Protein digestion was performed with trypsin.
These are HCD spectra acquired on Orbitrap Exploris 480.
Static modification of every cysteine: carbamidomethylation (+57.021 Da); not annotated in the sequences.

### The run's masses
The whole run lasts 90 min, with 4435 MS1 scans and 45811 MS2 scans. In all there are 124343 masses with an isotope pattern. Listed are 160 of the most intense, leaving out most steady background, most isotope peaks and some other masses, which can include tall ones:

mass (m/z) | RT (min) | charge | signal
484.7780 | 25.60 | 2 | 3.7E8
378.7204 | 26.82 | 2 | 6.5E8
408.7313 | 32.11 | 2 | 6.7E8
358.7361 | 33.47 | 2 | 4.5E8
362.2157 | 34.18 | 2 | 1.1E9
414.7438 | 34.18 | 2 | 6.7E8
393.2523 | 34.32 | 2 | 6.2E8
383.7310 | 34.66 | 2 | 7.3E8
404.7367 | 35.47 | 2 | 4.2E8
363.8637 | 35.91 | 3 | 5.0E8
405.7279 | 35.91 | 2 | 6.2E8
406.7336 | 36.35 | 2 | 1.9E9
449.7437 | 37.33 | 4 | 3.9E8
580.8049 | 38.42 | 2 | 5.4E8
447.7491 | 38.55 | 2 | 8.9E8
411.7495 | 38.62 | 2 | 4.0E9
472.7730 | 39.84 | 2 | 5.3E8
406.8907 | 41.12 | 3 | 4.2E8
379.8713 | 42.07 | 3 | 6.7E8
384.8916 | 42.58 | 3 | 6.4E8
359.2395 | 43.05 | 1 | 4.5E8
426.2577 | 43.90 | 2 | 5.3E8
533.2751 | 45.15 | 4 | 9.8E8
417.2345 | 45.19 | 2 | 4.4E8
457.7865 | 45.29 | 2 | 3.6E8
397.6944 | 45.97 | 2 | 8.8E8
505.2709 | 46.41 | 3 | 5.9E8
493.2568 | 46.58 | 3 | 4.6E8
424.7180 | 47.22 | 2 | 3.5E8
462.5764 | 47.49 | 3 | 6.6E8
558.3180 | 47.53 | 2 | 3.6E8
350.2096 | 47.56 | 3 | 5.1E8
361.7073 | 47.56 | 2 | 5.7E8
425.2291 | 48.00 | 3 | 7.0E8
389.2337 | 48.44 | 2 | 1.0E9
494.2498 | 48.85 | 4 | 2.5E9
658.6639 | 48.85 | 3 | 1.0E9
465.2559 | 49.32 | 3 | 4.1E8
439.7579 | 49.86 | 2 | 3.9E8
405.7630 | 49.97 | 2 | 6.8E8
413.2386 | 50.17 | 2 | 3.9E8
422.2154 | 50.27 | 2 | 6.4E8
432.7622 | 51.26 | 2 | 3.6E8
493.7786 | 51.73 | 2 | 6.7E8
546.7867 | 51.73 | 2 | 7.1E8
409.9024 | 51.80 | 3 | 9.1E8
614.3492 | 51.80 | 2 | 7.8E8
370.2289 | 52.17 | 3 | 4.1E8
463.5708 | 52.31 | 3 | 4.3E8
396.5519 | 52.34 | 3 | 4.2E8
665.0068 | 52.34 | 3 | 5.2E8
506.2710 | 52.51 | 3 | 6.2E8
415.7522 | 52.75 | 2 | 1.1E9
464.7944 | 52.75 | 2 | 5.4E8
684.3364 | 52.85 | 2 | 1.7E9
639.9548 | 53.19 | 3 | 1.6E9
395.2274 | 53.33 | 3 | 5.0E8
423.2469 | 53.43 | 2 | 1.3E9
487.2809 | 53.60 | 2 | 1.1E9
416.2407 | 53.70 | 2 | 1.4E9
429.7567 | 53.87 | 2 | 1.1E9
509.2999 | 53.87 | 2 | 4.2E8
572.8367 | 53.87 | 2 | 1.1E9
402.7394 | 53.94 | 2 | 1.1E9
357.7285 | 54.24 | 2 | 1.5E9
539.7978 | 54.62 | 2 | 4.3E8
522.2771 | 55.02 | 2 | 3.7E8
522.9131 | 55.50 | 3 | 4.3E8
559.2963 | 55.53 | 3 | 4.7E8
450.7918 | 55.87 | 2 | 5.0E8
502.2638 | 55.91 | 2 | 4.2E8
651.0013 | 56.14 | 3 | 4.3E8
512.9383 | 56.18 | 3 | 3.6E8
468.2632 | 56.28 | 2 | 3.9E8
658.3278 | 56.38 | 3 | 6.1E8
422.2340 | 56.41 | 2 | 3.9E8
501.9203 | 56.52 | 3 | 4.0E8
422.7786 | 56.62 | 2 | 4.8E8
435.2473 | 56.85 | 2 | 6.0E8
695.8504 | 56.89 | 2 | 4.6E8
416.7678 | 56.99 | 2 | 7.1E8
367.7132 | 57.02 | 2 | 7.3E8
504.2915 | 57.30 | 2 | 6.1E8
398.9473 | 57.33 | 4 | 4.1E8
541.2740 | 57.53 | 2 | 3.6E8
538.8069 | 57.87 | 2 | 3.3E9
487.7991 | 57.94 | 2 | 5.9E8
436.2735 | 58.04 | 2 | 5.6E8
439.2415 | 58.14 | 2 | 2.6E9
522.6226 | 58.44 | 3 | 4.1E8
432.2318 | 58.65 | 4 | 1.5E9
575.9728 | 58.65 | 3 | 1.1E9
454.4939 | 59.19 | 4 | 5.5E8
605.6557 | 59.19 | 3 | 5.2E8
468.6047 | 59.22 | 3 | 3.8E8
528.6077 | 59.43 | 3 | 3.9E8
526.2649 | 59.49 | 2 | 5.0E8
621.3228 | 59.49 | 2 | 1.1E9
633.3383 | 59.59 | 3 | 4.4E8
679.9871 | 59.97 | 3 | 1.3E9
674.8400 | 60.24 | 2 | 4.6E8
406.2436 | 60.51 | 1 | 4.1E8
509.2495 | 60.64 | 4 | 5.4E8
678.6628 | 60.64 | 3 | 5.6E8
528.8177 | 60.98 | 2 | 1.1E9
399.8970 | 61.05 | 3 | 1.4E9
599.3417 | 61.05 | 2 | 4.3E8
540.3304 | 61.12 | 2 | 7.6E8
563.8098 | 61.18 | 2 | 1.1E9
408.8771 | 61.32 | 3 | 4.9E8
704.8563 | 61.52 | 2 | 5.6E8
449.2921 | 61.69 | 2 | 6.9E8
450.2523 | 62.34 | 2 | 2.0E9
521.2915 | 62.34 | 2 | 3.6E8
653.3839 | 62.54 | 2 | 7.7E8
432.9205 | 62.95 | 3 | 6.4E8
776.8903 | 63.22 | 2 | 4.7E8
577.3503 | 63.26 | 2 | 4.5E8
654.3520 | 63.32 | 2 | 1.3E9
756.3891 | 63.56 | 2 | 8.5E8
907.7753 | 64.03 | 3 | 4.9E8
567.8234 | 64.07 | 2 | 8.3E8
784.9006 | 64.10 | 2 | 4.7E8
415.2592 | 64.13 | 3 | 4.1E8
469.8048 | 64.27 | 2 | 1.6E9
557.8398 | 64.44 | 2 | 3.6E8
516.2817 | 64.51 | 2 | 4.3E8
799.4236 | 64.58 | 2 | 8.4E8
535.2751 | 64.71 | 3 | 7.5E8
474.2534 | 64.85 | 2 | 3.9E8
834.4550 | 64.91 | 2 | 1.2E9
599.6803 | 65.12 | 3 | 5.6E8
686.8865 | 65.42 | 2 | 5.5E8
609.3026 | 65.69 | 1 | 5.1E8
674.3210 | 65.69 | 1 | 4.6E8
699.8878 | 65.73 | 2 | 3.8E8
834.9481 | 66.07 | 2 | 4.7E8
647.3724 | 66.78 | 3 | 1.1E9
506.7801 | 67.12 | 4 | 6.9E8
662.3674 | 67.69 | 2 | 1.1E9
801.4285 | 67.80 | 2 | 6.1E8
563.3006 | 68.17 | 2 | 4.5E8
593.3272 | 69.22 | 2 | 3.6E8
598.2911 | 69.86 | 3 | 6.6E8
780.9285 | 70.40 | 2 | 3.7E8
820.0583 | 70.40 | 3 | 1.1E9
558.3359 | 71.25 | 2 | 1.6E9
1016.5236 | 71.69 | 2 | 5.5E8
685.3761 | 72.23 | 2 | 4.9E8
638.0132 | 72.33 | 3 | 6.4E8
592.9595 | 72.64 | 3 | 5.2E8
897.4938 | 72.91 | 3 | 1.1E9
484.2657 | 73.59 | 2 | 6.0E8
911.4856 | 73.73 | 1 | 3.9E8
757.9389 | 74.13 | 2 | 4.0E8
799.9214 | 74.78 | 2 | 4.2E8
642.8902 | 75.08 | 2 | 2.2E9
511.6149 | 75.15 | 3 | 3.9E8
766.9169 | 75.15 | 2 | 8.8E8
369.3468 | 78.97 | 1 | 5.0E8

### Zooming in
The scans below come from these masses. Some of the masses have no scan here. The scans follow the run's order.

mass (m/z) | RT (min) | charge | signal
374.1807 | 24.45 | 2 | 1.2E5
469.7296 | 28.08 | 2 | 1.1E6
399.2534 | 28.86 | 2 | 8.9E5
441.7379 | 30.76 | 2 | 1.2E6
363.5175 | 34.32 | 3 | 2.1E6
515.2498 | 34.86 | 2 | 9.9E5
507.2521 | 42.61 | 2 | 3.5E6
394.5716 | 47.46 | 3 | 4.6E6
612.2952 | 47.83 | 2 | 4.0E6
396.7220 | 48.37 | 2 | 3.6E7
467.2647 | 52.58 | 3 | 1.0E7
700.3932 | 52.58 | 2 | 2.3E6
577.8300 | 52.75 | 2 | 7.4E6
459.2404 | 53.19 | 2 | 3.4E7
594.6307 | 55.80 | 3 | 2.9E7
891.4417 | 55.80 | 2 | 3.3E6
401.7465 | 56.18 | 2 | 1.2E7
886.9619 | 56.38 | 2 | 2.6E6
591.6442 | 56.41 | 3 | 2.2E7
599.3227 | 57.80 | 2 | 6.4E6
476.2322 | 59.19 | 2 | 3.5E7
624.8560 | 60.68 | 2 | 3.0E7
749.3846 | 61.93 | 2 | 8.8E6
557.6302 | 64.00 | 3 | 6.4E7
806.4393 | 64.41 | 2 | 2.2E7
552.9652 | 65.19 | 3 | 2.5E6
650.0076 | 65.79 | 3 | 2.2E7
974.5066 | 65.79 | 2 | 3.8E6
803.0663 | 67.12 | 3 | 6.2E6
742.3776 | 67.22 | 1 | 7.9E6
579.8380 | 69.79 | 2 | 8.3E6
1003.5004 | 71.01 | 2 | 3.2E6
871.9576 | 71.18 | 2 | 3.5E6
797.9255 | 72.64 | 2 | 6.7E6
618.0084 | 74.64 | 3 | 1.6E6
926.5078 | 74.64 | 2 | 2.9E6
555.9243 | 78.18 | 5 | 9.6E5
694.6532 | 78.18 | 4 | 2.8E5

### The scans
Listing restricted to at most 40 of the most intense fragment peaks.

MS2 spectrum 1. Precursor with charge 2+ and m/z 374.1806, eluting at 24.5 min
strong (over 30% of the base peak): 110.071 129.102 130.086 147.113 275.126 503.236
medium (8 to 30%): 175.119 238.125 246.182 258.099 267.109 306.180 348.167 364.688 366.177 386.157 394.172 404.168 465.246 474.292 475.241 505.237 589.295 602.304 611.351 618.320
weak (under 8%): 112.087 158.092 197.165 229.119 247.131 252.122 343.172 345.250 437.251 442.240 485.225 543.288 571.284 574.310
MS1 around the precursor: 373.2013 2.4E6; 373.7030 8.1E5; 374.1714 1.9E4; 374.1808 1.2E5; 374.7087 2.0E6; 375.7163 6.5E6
ID: unknown

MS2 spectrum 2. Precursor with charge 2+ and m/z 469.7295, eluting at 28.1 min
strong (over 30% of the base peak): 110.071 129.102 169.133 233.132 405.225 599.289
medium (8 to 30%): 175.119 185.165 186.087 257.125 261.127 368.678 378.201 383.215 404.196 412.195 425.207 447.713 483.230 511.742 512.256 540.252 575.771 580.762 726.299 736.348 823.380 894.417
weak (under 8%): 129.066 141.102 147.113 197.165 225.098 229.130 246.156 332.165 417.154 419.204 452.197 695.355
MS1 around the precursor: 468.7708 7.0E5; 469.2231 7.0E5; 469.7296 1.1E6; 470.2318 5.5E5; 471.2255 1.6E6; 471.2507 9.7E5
ID: VLTHAHCT
Conf.: 25%
Labelled peaks: 417.15 y3 +HCT; 726.30 y6 +THA; 185.17 a2; 110.07 imm H

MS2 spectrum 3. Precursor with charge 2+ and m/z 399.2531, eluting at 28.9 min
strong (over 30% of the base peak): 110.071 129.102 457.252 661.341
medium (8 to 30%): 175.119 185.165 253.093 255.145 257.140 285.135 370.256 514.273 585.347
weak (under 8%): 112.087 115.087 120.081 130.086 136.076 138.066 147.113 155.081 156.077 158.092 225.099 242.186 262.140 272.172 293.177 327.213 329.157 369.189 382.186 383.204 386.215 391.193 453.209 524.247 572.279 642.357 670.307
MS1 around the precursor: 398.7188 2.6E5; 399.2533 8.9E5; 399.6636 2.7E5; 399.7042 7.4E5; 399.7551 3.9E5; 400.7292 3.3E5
ID: VLKPQGR
Conf.: 90%
Labelled peaks: 175.12 y1 +R; 457.25 y4 +PQG; 585.35 y5 +K; 293.18 y5 2+; 158.09 y1-NH3; 185.17 a2; 112.09 imm R-NH3

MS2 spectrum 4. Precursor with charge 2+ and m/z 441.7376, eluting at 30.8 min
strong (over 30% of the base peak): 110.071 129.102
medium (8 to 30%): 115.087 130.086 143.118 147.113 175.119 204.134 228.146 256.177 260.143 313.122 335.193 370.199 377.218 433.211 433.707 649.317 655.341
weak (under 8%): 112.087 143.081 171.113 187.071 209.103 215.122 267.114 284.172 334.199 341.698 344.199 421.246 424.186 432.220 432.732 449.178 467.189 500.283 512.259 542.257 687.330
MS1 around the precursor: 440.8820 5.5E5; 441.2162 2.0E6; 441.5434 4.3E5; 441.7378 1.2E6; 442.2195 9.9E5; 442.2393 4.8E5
ID: EAHEIVGK
Conf.: 99%
Labelled peaks: 147.11 y1 +K; 204.13 y2 +G; 341.70 y6 2+; 377.22 y7 2+ +A; 467.19 b4; 129.10 y1-H2O; 130.09 y1-NH3; 449.18 b4-H2O; 432.73 p-H2O 2+; 110.07 imm H

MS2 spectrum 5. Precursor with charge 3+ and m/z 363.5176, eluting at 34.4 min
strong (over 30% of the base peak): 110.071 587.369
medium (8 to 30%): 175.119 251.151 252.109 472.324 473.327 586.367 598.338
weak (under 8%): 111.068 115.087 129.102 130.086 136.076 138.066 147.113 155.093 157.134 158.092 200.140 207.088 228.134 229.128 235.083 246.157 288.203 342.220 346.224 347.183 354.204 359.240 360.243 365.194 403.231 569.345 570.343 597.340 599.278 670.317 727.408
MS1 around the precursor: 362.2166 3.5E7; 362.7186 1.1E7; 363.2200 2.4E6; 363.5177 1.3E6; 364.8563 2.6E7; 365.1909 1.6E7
ID: AALYAHEEGK
Conf.: 90%
Labelled peaks: 147.11 y1 +K; 599.28 y5; 670.32 y6 +A; 129.10 y1-H2O; 130.09 y1-NH3; 115.09 a2; 110.07 imm H; 136.08 imm Y

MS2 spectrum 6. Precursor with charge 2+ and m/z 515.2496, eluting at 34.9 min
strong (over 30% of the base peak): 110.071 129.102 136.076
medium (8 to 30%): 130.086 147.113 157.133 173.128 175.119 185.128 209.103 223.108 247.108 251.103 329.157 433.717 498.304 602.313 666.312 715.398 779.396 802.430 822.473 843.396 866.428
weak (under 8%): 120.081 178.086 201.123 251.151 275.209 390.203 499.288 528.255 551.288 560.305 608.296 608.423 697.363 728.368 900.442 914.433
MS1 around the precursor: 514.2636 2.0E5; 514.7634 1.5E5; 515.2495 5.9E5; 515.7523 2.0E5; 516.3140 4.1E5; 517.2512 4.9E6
ID: YSLDEM(ox)KK
Conf.: 99%
Labelled peaks: 147.11 y1 +K; 275.21 y2 +K; 551.29 y4 +EM(ox); 666.31 y5 +D; 779.40 y6 +L; 390.20 y6 2+; 866.43 y7 +S; 433.72 y7 2+; 251.10 b2 +YS; 129.10 y1-H2O; 130.09 y1-NH3; 602.31 y5-CH4SO; 715.40 y6-CH4SO; 802.43 y7-CH4SO; 223.11 a2; 173.13 internal SL-CO; 201.12 internal SL; 136.08 imm Y

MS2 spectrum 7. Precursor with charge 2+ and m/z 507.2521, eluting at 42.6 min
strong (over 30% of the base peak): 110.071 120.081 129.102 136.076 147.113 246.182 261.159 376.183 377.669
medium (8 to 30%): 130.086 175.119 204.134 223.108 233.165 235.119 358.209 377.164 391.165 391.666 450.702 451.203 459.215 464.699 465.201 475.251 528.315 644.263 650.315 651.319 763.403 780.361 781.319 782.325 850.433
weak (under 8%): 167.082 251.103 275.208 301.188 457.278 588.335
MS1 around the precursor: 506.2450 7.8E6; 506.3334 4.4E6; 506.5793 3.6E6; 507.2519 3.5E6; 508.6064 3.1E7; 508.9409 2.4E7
Compared with scan 6, this peptide measures about 16.00 Da lighter. Recurring here: scan 6's b2, y1 and y2. Moved by the same mass: that scan's y5 to 650.32, y6 to 763.40, y7 to 850.43.
ID: YSLDEMKK
Conf.: 99%
Labelled peaks: 147.11 y1 +K; 275.21 y2 +K; 650.32 y5 +DEM; 763.40 y6 +L; 850.43 y7 +S; 251.10 b2 +YS; 129.10 y1-H2O; 130.09 y1-NH3; 223.11 a2; 136.08 imm Y

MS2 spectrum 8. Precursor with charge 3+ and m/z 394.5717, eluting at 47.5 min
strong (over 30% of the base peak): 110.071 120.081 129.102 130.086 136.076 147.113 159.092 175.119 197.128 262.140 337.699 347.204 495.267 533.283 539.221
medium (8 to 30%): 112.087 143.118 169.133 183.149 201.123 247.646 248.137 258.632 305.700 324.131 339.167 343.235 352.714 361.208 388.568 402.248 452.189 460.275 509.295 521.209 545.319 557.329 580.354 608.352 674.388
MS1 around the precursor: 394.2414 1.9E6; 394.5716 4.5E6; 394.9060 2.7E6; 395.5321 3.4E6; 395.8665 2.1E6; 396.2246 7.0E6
ID: QINRLPVVDK
Conf.: 99%
Labelled peaks: 147.11 y1 +K; 262.14 y2 +D; 361.21 y3 +V; 460.28 y4 +V; 557.33 y5 +P; 129.10 y1-H2O; 130.09 y1-NH3; 339.17 b3-NH3; 495.27 b4-NH3; 247.65 b4-H2O 2+; 248.14 b4-NH3 2+; 608.35 b5-NH3; 352.71 b6-H2O 2+; 402.25 b7-H2O 2+; 509.30 b9-H2O 2+; 388.57 p-H2O 3+; 112.09 imm R-NH3
Probable second peptide in the scan: DAHQSLWATR (3+), giving 175.12 y1; 324.13 b3; 347.20 y3; 452.19 b4; 533.28 y4; 539.22 b5

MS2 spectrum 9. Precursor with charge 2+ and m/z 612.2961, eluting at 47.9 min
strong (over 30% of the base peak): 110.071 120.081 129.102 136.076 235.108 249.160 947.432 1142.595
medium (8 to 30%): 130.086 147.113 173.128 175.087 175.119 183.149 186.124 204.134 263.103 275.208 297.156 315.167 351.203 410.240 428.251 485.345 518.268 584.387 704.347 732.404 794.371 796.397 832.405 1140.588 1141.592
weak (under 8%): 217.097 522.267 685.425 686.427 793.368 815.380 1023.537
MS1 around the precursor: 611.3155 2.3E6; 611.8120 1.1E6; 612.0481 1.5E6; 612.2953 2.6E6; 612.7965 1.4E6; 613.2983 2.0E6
ID: YIDQWNQTR
Conf.: 99%
Labelled peaks: 175.12 y1 +R; 518.27 y4 +NQT; 704.35 y5 +W; 832.41 y6 +Q; 947.43 y7 +D; 815.38 y6-NH3; 249.16 a2; 136.08 imm Y

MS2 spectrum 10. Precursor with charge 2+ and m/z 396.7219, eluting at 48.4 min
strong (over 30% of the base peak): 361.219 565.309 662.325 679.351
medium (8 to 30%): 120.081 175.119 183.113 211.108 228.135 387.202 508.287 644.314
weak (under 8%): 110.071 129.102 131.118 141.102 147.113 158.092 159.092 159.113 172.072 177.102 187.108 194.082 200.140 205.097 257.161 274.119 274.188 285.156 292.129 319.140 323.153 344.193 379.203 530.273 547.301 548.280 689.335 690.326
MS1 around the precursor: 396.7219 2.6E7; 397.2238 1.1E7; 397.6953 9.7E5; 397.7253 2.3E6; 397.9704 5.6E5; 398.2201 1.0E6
ID: LNGFSVR
Conf.: 99%
Labelled peaks: 175.12 y1 +R; 274.19 y2 +V; 361.22 y3 +S; 508.29 y4 +F; 565.31 y5 +G; 679.35 y6 +N; 228.14 b2 +LN; 285.16 b3 +G; 158.09 y1-NH3; 344.19 y3-NH3; 547.30 y5-H2O; 548.28 y5-NH3; 662.33 y6-NH3; 211.11 b2-NH3; 200.14 a2; 257.16 a3; 159.11 internal SV-CO; 172.07 internal NG; 177.10 internal GF-CO; 187.11 internal SV; 205.10 internal GF; 274.12 internal GFS-H2O; 292.13 internal GFS; 319.14 internal NGF; 120.08 imm F

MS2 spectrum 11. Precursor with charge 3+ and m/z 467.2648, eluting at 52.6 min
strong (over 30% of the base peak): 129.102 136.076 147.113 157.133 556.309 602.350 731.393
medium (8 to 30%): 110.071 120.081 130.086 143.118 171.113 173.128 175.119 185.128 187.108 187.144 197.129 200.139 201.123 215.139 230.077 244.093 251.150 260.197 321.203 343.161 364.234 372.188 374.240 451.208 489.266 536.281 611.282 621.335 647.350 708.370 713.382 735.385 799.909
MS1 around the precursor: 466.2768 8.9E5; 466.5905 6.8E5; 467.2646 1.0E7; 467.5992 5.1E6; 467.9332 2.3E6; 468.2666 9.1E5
ID: AIKNEIELDNLK
Conf.: 99%
Labelled peaks: 147.11 y1 +K; 260.20 y2 +L; 374.24 y3 +N; 489.27 y4 +D; 602.35 y5 +L; 731.39 y6 +E; 185.13 b2 +AI; 556.31 b5 +KNE; 129.10 y1-H2O; 130.09 y1-NH3; 713.38 y6-H2O; 157.13 a2; 343.16 internal LDN; 372.19 internal KNE

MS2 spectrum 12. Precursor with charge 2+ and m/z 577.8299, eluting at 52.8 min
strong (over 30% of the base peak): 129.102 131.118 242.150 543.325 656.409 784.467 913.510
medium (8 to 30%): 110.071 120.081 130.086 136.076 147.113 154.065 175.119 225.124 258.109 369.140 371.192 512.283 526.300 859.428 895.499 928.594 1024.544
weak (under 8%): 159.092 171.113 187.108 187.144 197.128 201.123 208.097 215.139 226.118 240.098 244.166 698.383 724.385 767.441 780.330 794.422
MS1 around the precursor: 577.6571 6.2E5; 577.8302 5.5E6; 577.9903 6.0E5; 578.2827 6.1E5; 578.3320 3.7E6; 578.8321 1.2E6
ID: LQEQLPTGIR
Conf.: 99%
Labelled peaks: 175.12 y1 +R; 543.33 y5; 656.41 y6 +L; 784.47 y7 +Q; 913.51 y8 +E; 242.15 b2 +LQ; 371.19 b3 +E; 526.30 y5-NH3; 767.44 y7-NH3; 895.50 y8-H2O; 1024.54 y9-NH3; 512.28 y9-H2O 2+; 225.12 b2-NH3; 171.11 internal GI; 240.10 internal QE-H2O; 258.11 internal QE

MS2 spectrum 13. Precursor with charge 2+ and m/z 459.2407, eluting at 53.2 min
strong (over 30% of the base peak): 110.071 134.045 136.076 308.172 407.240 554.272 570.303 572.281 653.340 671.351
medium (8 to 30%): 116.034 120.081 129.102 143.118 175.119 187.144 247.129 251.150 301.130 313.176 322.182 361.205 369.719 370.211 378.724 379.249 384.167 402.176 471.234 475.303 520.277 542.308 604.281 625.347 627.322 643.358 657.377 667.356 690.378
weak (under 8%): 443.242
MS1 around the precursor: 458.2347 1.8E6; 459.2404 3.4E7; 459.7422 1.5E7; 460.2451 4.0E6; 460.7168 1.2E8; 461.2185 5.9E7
ID: VGLHYTID
Conf.: 95%
Labelled peaks: 134.05 y1 +D; 247.13 y2 +I; 407.24 b4; 570.30 b5 +Y; 671.35 b6 +T; 116.03 y1-H2O; 653.34 b6-H2O; 129.10 a2; 542.31 a5; 643.36 a6; 251.15 internal LH; 301.13 internal HY; 308.17 internal GLH; 384.17 internal HYT-H2O; 402.18 internal HYT; 471.23 internal GLHY; 110.07 imm H; 136.08 imm Y

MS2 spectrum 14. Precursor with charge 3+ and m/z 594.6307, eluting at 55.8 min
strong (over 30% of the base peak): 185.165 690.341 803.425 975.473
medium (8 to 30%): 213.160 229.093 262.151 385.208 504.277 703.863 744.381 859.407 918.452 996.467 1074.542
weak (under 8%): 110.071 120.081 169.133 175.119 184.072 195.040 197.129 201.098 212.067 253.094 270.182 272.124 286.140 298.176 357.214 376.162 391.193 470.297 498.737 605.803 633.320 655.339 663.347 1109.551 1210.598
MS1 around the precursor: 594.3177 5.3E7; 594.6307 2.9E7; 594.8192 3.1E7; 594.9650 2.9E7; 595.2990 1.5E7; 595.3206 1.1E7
ID: NNFPVTLHDPCNVVR
Conf.: 99%
Labelled peaks: 175.12 y1 +R; 744.38 y6; 859.41 y7 +D; 996.47 y8 +H; 498.74 y8 2+; 1109.55 y9 +L; 1210.60 y10 +T; 605.80 y10 2+; 655.34 y11 2+ +V; 703.86 y12 2+ +P; 229.09 b2 +NN; 376.16 b3 +F; 212.07 b2-NH3; 201.10 a2; 298.18 internal PVT; 663.35 internal PVTLHD; 110.07 imm H; 120.08 imm F
Probable second peptide in the scan: LVGDIGELESR (2+), giving 213.16 b2; 262.15 y2; 270.18 b3; 385.21 b4; 391.19 y3; 504.28 y4; 633.32 y5; 690.34 y6; 803.43 y7; 918.45 y8; 975.47 y9; 1074.54 y10

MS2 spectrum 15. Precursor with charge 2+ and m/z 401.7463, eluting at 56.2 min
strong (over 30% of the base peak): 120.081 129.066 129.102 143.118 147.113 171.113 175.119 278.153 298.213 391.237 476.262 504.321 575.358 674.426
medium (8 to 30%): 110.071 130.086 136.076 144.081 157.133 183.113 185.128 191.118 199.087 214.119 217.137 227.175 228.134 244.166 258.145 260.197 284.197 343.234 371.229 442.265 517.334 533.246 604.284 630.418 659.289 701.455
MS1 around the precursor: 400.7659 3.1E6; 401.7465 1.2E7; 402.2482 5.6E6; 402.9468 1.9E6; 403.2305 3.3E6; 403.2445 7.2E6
ID: GAVALLMK
Conf.: 99%
Labelled peaks: 147.11 y1 +K; 278.15 y2 +M; 391.24 y3 +L; 504.32 y4 +L; 575.36 y5 +A; 674.43 y6 +V; 129.07 b2 +GA; 228.13 b3 +V; 129.10 y1-H2O; 130.09 y1-NH3; 284.20 internal VAL; 298.21 internal ALL

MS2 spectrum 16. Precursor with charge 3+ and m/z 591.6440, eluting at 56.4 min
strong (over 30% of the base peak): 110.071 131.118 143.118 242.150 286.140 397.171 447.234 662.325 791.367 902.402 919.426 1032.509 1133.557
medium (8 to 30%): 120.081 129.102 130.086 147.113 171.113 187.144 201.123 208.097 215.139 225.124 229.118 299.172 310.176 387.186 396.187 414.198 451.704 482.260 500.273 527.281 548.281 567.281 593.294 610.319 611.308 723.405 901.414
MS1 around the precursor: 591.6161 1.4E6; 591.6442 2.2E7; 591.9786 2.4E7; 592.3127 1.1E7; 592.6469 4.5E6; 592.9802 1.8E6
ID: IQGLDITIQENTHYK
Conf.: 99%
Labelled peaks: 147.11 y1 +K; 310.18 y2 +Y; 447.23 y3 +H; 548.28 y4 +T; 662.33 y5 +N; 791.37 y6 +E; 396.19 y6 2+; 919.43 y7 +Q; 1032.51 y8 +I; 1133.56 y9 +T; 567.28 y9 2+; 242.15 b2 +IQ; 299.17 b3 +G; 527.28 b5 +LD; 129.10 y1-H2O; 130.09 y1-NH3; 387.19 y6-H2O 2+; 901.41 y7-H2O; 902.40 y7-NH3; 451.70 y7-NH3 2+; 225.12 b2-NH3; 723.41 b7-H2O; 143.12 internal GL-CO; 171.11 internal GL; 187.14 internal IT-CO; 201.12 internal LD-CO; 215.14 internal IT; 229.12 internal LD; 286.14 internal GLD; 414.20 internal QGLD; 110.07 imm H

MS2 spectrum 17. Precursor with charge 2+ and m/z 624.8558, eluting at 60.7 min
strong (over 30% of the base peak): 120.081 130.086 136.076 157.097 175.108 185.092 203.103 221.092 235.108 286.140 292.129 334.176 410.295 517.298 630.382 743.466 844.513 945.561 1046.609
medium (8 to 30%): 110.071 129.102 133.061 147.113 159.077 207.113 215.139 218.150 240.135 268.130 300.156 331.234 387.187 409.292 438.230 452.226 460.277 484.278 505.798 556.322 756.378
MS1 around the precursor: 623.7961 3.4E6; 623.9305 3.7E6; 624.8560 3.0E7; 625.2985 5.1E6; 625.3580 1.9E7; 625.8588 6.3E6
ID: TTTTTLIGELAK
Conf.: 99%
Labelled peaks: 147.11 y1 +K; 218.15 y2 +A; 331.23 y3 +L; 460.28 y4 +E; 517.30 y5 +G; 630.38 y6 +I; 743.47 y7 +L; 844.51 y8 +T; 945.56 y9 +T; 1046.61 y10 +T; 203.10 b2 +TT; 129.10 y1-H2O; 130.09 y1-NH3; 185.09 b2-H2O; 286.14 b3-H2O; 387.19 b4-H2O; 175.11 a2; 215.14 internal TL; 300.16 internal IGE

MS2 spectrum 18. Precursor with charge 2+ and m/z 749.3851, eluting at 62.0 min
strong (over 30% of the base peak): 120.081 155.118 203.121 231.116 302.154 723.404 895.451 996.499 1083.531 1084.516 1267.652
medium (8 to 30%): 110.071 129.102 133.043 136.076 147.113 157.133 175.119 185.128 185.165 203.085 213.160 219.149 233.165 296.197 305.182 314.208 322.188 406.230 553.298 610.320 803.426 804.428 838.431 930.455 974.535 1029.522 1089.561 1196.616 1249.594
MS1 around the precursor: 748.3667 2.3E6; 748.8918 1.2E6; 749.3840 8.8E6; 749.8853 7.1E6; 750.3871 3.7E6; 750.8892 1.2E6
ID: VMALSTGDLGFTSAK
Conf.: 99%
Labelled peaks: 147.11 y1 +K; 305.18 y3 +SA; 406.23 y4 +T; 553.30 y5 +F; 610.32 y6 +G; 723.40 y7 +L; 838.43 y8 +D; 895.45 y9 +G; 996.50 y10 +T; 1083.53 y11 +S; 1196.62 y12 +L; 1267.65 y13 +A; 231.12 b2 +VM; 302.15 b3 +A; 129.10 y1-H2O; 203.12 a2; 157.13 internal AL-CO; 185.13 internal AL; 203.09 internal MA; 120.08 imm F

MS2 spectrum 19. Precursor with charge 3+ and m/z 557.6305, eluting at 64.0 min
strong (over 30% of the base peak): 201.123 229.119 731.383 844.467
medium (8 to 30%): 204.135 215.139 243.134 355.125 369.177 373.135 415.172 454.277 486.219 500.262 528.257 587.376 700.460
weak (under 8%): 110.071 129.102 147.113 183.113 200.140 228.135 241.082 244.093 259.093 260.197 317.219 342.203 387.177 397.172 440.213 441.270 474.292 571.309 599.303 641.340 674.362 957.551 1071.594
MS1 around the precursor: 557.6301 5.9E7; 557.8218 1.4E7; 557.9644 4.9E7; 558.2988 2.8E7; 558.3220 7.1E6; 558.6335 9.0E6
ID: not identified

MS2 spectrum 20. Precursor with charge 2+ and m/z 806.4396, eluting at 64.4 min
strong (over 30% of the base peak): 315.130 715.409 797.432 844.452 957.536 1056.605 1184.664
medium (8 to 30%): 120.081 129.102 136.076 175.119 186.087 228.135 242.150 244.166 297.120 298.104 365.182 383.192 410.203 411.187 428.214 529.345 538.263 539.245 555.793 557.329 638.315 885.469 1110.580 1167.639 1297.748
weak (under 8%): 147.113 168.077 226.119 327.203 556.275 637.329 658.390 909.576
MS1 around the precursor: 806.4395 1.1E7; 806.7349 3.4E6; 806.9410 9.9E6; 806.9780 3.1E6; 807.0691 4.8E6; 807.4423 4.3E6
ID: QGELQVIEGEGLLAR
Conf.: 99%
Labelled peaks: 175.12 y1 +R; 529.35 y5; 658.39 y6 +E; 715.41 y7 +G; 844.45 y8 +E; 957.54 y9 +I; 1056.61 y10 +V; 1184.66 y11 +Q; 1297.75 y12 +L; 186.09 b2 +QG; 315.13 b3 +E; 428.21 b4 +L; 556.28 b5 +Q; 1167.64 y11-NH3; 168.08 b2-H2O; 297.12 b3-H2O; 298.10 b3-NH3; 410.20 b4-H2O; 411.19 b4-NH3; 538.26 b5-H2O; 539.25 b5-NH3; 637.33 b6-H2O; 638.32 b6-NH3; 797.43 p-H2O 2+; 242.15 internal LQ
Probable second peptide in the scan: INVVSTAEEMAYPQAQEPELAK (3+), giving 147.11 y1; 228.14 b2; 327.20 b3; 557.33 y5; 885.47 y8; 1110.58 y10

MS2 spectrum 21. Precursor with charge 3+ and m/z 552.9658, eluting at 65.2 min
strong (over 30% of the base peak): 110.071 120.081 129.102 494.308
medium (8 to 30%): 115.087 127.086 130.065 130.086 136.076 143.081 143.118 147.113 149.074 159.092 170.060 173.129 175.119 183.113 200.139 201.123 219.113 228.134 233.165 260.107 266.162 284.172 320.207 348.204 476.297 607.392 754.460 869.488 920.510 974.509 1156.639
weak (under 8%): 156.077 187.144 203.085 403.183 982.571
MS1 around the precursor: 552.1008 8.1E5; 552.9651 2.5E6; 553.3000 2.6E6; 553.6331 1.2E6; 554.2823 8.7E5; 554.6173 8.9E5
ID: AAMQVSSLDFIPLHK
Conf.: 99%
Labelled peaks: 147.11 y1 +K; 284.17 y2 +H; 494.31 y4 +PL; 607.39 y5 +I; 754.46 y6 +F; 869.49 y7 +D; 982.57 y8 +L; 1156.64 y10 +SS; 143.08 b2 +AA; 129.10 y1-H2O; 130.09 y1-NH3; 266.16 y2-H2O; 476.30 y4-H2O; 115.09 a2; 173.13 internal SL-CO; 183.11 internal SL-H2O; 200.14 internal QV-CO; 201.12 internal SL; 203.09 internal AM; 228.13 internal QV; 260.11 internal MQ; 348.20 internal PLH; 403.18 internal SSLD; 110.07 imm H; 120.08 imm F

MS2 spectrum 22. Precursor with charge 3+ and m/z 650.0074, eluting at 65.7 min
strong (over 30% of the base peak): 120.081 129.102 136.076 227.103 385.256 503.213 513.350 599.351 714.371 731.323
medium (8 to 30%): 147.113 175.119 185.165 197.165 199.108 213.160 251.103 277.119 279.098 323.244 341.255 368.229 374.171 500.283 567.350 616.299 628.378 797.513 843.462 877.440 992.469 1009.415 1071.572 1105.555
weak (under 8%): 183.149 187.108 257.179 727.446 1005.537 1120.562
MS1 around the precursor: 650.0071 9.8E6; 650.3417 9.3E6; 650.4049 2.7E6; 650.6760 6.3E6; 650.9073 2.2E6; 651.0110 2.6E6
ID: KVIPEFELDYDVDPIR
Conf.: 99%
Labelled peaks: 175.12 y1 +R; 385.26 y3 +PI; 500.28 y4 +D; 599.35 y5 +V; 714.37 y6 +D; 877.44 y7 +Y; 992.47 y8 +D; 1105.56 y9 +L; 341.26 b3 +KVI; 567.35 b5 +PE; 843.46 b7 +FE; 1071.57 b9 +LD; 368.23 y3-NH3; 323.24 b3-H2O; 185.17 internal VI-CO; 199.11 internal PE-CO; 213.16 internal VI; 227.10 internal PE; 251.10 internal DY-CO; 277.12 internal EF; 279.10 internal DY; 374.17 internal PEF; 503.21 internal PEFE; 616.30 internal PEFEL; 731.32 internal PEFELD; 120.08 imm F; 136.08 imm Y

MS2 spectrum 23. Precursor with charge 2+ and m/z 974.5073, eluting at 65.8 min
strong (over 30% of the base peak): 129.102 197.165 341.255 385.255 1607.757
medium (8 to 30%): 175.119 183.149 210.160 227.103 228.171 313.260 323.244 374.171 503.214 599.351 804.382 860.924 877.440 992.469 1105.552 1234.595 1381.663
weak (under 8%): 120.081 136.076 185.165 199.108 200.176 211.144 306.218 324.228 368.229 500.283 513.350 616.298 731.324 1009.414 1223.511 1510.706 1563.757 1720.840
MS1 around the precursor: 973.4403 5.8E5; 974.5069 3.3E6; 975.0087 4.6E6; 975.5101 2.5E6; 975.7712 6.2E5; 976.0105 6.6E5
The same neutral mass as scan 22, in a different charge state and at about the same time. Recurring here: that scan's b3, y1, y3, y4, y5, y7, y8 and y9.
ID: KVIPEFELDYDVDPIR
Conf.: 99%
Labelled peaks: 175.12 y1 +R; 385.26 y3 +PI; 500.28 y4 +D; 599.35 y5 +V; 877.44 y7 +YD; 992.47 y8 +D; 1105.55 y9 +L; 1234.60 y10 +E; 1381.66 y11 +F; 1510.71 y12 +E; 1607.76 y13 +P; 804.38 y13 2+; 1720.84 y14 +I; 860.92 y14 2+; 228.17 b2 +KV; 341.26 b3 +I; 1563.76 b13; 368.23 y3-NH3; 210.16 b2-H2O; 211.14 b2-NH3; 323.24 b3-H2O; 324.23 b3-NH3; 200.18 a2; 313.26 a3; 199.11 internal PE-CO; 227.10 internal PE; 374.17 internal PEF; 503.21 internal PEFE; 616.30 internal PEFEL; 731.32 internal PEFELD; 120.08 imm F; 136.08 imm Y

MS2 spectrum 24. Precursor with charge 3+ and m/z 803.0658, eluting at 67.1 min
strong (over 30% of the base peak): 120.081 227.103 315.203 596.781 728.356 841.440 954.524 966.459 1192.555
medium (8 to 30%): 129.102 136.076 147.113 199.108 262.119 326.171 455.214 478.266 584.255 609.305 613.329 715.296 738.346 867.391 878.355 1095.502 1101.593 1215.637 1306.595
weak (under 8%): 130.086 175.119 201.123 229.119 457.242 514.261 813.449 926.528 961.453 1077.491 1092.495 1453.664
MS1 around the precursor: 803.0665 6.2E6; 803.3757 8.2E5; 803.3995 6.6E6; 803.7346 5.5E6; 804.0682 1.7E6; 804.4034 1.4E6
ID: KAEGAGVDLIFNPEVEEMYPAK
Conf.: 99%
Labelled peaks: 147.11 y1 +K; 315.20 y3 +PA; 478.27 y4 +Y; 609.31 y5 +M; 738.35 y6 +E; 867.39 y7 +E; 966.46 y8 +V; 1095.50 y9 +E; 1192.56 y10 +P; 596.78 y10 2+; 1306.60 y11 +N; 1453.66 y12 +F; 457.24 b5; 514.26 b6 +G; 613.33 b7 +V; 728.36 b8 +D; 841.44 b9 +L; 954.52 b10 +I; 1101.59 b11 +F; 1215.64 b12 +N; 129.10 y1-H2O; 130.09 y1-NH3; 201.12 y2-NH3; 1077.49 y9-H2O; 813.45 a9; 926.53 a10; 199.11 internal PE-CO; 227.10 internal PE; 229.12 internal DL; 262.12 internal FN; 326.17 internal PEV; 455.21 internal PEVE; 584.26 internal PEVEE; 715.30 internal PEVEEM; 120.08 imm F; 136.08 imm Y

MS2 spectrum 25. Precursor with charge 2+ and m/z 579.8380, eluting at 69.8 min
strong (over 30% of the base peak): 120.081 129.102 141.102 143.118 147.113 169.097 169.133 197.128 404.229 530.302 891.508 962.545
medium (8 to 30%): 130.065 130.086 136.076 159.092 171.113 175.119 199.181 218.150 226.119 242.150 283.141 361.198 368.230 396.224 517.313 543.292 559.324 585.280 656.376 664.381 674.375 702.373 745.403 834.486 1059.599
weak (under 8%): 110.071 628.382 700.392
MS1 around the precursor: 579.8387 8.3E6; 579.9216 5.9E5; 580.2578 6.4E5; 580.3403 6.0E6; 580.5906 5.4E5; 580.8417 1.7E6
ID: VPAGGLFLWAK
Conf.: 99%
Labelled peaks: 147.11 y1 +K; 218.15 y2 +A; 404.23 y3 +W; 517.31 y4 +L; 664.38 y5 +F; 834.49 y7 +GL; 891.51 y8 +G; 962.55 y9 +A; 1059.60 y10 +P; 530.30 y10 2+; 197.13 b2 +VP; 129.10 y1-H2O; 130.09 y1-NH3; 169.13 a2; 141.10 internal PA-CO; 143.12 internal GL-CO; 169.10 internal PA; 171.11 internal GL; 226.12 internal PAG; 283.14 internal PAGG; 396.22 internal PAGGL; 543.29 internal PAGGLF; 120.08 imm F; 159.09 imm W

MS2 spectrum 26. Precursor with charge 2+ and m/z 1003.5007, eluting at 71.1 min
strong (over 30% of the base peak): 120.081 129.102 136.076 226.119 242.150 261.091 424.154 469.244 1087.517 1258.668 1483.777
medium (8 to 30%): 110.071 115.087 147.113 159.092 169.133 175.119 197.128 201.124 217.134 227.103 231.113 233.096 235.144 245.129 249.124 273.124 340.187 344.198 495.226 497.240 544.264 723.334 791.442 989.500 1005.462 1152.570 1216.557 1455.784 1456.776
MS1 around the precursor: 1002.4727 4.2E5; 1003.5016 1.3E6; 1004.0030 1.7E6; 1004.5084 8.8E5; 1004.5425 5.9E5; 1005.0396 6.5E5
ID: MEYVPQPDTVASLEWIK
Conf.: 80%
Labelled peaks: 147.11 y1 +K; 1258.67 y11; 1483.78 y13 +PQ; 261.09 b2 +ME; 424.15 b3 +Y; 129.10 y1-H2O; 233.10 a2; 136.08 imm Y; 159.09 imm W

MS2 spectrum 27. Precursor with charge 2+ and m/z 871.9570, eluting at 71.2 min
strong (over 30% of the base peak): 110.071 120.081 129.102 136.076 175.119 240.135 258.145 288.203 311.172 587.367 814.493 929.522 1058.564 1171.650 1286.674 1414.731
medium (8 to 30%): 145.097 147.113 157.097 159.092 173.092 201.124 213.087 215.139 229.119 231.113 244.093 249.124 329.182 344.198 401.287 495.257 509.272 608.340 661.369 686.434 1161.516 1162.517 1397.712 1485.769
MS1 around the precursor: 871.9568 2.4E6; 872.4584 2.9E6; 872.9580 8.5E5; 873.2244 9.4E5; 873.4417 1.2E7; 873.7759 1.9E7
ID: GVTAQDLEDQVWILR
Conf.: 99%
Labelled peaks: 175.12 y1 +R; 288.20 y2 +L; 401.29 y3 +I; 587.37 y4 +W; 686.43 y5 +V; 814.49 y6 +Q; 929.52 y7 +D; 1058.56 y8 +E; 1171.65 y9 +L; 1286.67 y10 +D; 1414.73 y11 +Q; 1485.77 y12 +A; 157.10 b2 +GV; 258.15 b3 +T; 329.18 b4 +A; 1397.71 y11-NH3; 240.14 b3-H2O; 311.17 b4-H2O; 129.10 a2; 145.10 internal TA-CO; 173.09 internal TA; 201.12 internal VT; 229.12 internal DL; 244.09 internal QD; 159.09 imm W

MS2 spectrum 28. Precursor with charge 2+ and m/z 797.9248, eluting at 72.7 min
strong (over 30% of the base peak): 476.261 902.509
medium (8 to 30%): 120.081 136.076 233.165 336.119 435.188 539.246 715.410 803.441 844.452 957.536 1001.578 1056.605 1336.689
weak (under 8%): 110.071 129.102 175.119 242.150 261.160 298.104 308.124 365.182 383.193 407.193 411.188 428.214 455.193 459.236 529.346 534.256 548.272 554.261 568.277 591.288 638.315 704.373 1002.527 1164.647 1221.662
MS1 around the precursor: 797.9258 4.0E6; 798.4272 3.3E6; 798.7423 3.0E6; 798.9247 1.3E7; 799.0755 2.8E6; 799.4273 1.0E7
Compared with scan 20, the neutral mass is about 17.03 Da lighter. Recurring here: scan 20's y1, y5, y7, y8, y9 and y10. Shifted by that mass: scan 20's b3 to 298.10, b4 to 411.19, b5 to 539.25.
ID: (pyro)-QGELQVIEGEGLLAR
Conf.: 99%
Labelled peaks: 175.12 y1 +R; 529.35 y5; 715.41 y7 +GE; 844.45 y8 +E; 957.54 y9 +I; 1056.61 y10 +V; 298.10 b3 +(pyro)-QGE; 411.19 b4 +L; 539.25 b5 +Q; 638.32 b6 +V; 383.19 a4
Probable second peptide in the scan: LFNGYVVVIDPGFR (2+), giving 261.16 b2; 476.26 y4; 591.29 y5; 704.37 y6; 803.44 y7; 902.51 y8; 1001.58 y9; 1164.65 y10; 1221.66 y11

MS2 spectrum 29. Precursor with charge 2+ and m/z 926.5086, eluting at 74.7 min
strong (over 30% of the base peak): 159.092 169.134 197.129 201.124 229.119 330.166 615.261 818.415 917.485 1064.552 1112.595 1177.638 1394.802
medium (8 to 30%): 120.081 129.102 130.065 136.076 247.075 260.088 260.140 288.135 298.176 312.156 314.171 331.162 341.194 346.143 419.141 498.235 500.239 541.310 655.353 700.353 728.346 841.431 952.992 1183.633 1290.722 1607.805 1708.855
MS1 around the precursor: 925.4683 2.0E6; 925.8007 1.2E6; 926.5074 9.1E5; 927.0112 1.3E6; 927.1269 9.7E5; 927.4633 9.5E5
ID: ALEIELAPQVIEELER
Conf.: 60%
Labelled peaks: 1112.60 y9; 1183.63 y10 +A; 314.17 b3 +ALE; 917.49 p-H2O 2+
Probable second peptide in the scan: DLTWSDGVPVTSDDLIFVYNSIGHK (3+), giving 229.12 b2; 330.17 b3; 341.19 y3; 541.31 y5; 655.35 y6; 818.42 y7; 1064.55 y9; 1177.64 y10; 1290.72 y11; 1607.81 y14; 1708.86 y15

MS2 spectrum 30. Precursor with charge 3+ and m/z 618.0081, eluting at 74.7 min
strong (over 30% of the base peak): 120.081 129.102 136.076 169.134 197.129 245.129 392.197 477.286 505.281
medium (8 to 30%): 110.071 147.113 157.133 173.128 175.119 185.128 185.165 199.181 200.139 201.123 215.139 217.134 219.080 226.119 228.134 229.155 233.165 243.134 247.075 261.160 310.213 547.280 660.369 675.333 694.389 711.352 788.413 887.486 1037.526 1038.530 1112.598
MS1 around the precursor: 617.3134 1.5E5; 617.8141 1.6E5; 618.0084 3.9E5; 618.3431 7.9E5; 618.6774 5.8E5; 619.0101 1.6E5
ID: ALEIELAPQVIEELER
Conf.: 90%
Labelled peaks: 175.12 y1 +R; 675.33 y5; 788.41 y6 +I; 887.49 y7 +V; 1112.60 y9 +PQ; 185.13 b2 +AL; 157.13 a2

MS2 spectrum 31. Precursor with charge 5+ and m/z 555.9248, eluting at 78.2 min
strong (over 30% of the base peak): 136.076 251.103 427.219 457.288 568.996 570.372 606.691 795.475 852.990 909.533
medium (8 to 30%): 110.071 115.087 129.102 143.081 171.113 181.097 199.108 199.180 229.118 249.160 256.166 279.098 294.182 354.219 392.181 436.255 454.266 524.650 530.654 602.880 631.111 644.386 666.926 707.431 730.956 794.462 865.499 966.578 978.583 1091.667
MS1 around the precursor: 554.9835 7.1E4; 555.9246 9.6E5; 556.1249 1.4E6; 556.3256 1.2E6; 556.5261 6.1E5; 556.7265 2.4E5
ID: AALPTIDYLIDEGAKIILASHLGRPK
Conf.: 90%
Labelled peaks: 457.29 y4; 570.37 y5 +L; 707.43 y6 +H; 354.22 y6 2+; 794.46 y7 +S; 865.50 y8 +A; 978.58 y9 +L; 1091.67 y10 +I; 602.88 y11 2+ +I; 666.93 y12 2+ +K; 730.96 y14 2+ +GA; 795.48 y15 2+ +E; 530.65 y15 3+; 852.99 y16 2+ +D; 569.00 y16 3+; 909.53 y17 2+ +I; 606.69 y17 3+; 644.39 y18 3+ +L; 143.08 b2 +AA; 256.17 b3 +L; 454.27 b5 +PT; 129.10 y1-H2O; 436.26 b5-H2O; 115.09 a2; 171.11 internal LG; 181.10 internal PT-H2O; 199.11 internal PT; 229.12 internal ID; 251.10 internal DY-CO; 279.10 internal DY; 392.18 internal IDY; 427.22 internal PTID; 110.07 imm H; 136.08 imm Y

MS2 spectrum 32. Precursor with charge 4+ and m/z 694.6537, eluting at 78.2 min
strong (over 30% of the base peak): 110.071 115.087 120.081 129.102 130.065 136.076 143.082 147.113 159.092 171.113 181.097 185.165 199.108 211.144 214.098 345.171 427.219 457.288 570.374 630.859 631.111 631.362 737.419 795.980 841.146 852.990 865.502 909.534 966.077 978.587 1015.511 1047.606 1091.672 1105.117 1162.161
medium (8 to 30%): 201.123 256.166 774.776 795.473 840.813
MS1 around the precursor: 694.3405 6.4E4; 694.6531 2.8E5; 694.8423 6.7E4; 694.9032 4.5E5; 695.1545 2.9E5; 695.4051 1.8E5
The same neutral mass as scan 31, in a different charge state and at about the same time. Shared peaks include that scan's y4, y5, y8, y9, y10, y15 2+, y16 2+ and y17 2+.
ID: AALPTIDYLIDEGAKIILASHLGRPK
Conf.: 90%
Labelled peaks: 147.11 y1 +K; 457.29 y4 +GRP; 570.37 y5 +L; 865.50 y8 +ASH; 978.59 y9 +L; 1091.67 y10 +I; 795.47 y15 2+; 852.99 y16 2+ +D; 909.53 y17 2+ +I; 966.08 y18 2+ +L; 1047.61 y19 2+ +Y; 1105.12 y20 2+ +D; 774.78 y21 3+ +I; 840.81 y23 3+ +PT; 630.86 y23 4+; 143.08 b2 +AA; 256.17 b3 +L; 129.10 y1-H2O; 115.09 a2; 171.11 internal LG; 181.10 internal PT-H2O; 199.11 internal PT; 211.14 internal LP; 427.22 internal PTID; 110.07 imm H; 136.08 imm Y; 631.11 y23 4+ 13C; 631.36 y23 4+ 13C2; 795.98 y15 2+ 13C; 841.15 y23 3+ 13C

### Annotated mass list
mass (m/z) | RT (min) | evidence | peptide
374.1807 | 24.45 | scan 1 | unknown
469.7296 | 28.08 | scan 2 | VLTHAHCT (only a guess)
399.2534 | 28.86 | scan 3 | VLKPQGR
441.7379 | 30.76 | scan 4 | EAHEIVGK
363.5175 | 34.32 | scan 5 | AALYAHEEGK
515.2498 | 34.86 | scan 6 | YSLDEM(ox)KK
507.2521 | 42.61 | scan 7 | YSLDEMKK
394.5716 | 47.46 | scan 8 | QINRLPVVDK
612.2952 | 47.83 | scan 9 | YIDQWNQTR
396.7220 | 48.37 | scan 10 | LNGFSVR
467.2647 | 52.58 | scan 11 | AIKNEIELDNLK
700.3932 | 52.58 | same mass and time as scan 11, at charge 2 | AIKNEIELDNLK
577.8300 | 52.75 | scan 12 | LQEQLPTGIR
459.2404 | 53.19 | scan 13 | VGLHYTID
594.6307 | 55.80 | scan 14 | NNFPVTLHDPCNVVR
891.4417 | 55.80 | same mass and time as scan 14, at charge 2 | NNFPVTLHDPCNVVR
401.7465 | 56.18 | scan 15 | GAVALLMK
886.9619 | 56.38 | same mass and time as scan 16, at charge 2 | IQGLDITIQENTHYK
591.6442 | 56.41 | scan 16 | IQGLDITIQENTHYK
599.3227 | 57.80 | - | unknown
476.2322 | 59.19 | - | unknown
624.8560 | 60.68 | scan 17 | TTTTTLIGELAK
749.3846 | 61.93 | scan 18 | VMALSTGDLGFTSAK
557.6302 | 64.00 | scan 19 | unknown
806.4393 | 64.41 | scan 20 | QGELQVIEGEGLLAR
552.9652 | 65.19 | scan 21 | AAMQVSSLDFIPLHK
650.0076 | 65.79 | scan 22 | KVIPEFELDYDVDPIR
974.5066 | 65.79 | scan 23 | KVIPEFELDYDVDPIR
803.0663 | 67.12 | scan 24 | KAEGAGVDLIFNPEVEEMYPAK
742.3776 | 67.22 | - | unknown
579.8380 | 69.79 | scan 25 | VPAGGLFLWAK
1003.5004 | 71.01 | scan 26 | MEYVPQPDTVASLEWIK (uncertain)
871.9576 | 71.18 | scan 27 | GVTAQDLEDQVWILR
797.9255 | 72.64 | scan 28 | (pyro)-QGELQVIEGEGLLAR
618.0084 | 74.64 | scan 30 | ALEIELAPQVIEELER
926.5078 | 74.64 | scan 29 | ALEIELAPQVIEELER (uncertain)
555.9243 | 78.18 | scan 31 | AALPTIDYLIDEGAKIILASHLGRPK
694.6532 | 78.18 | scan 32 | AALPTIDYLIDEGAKIILASHLGRPK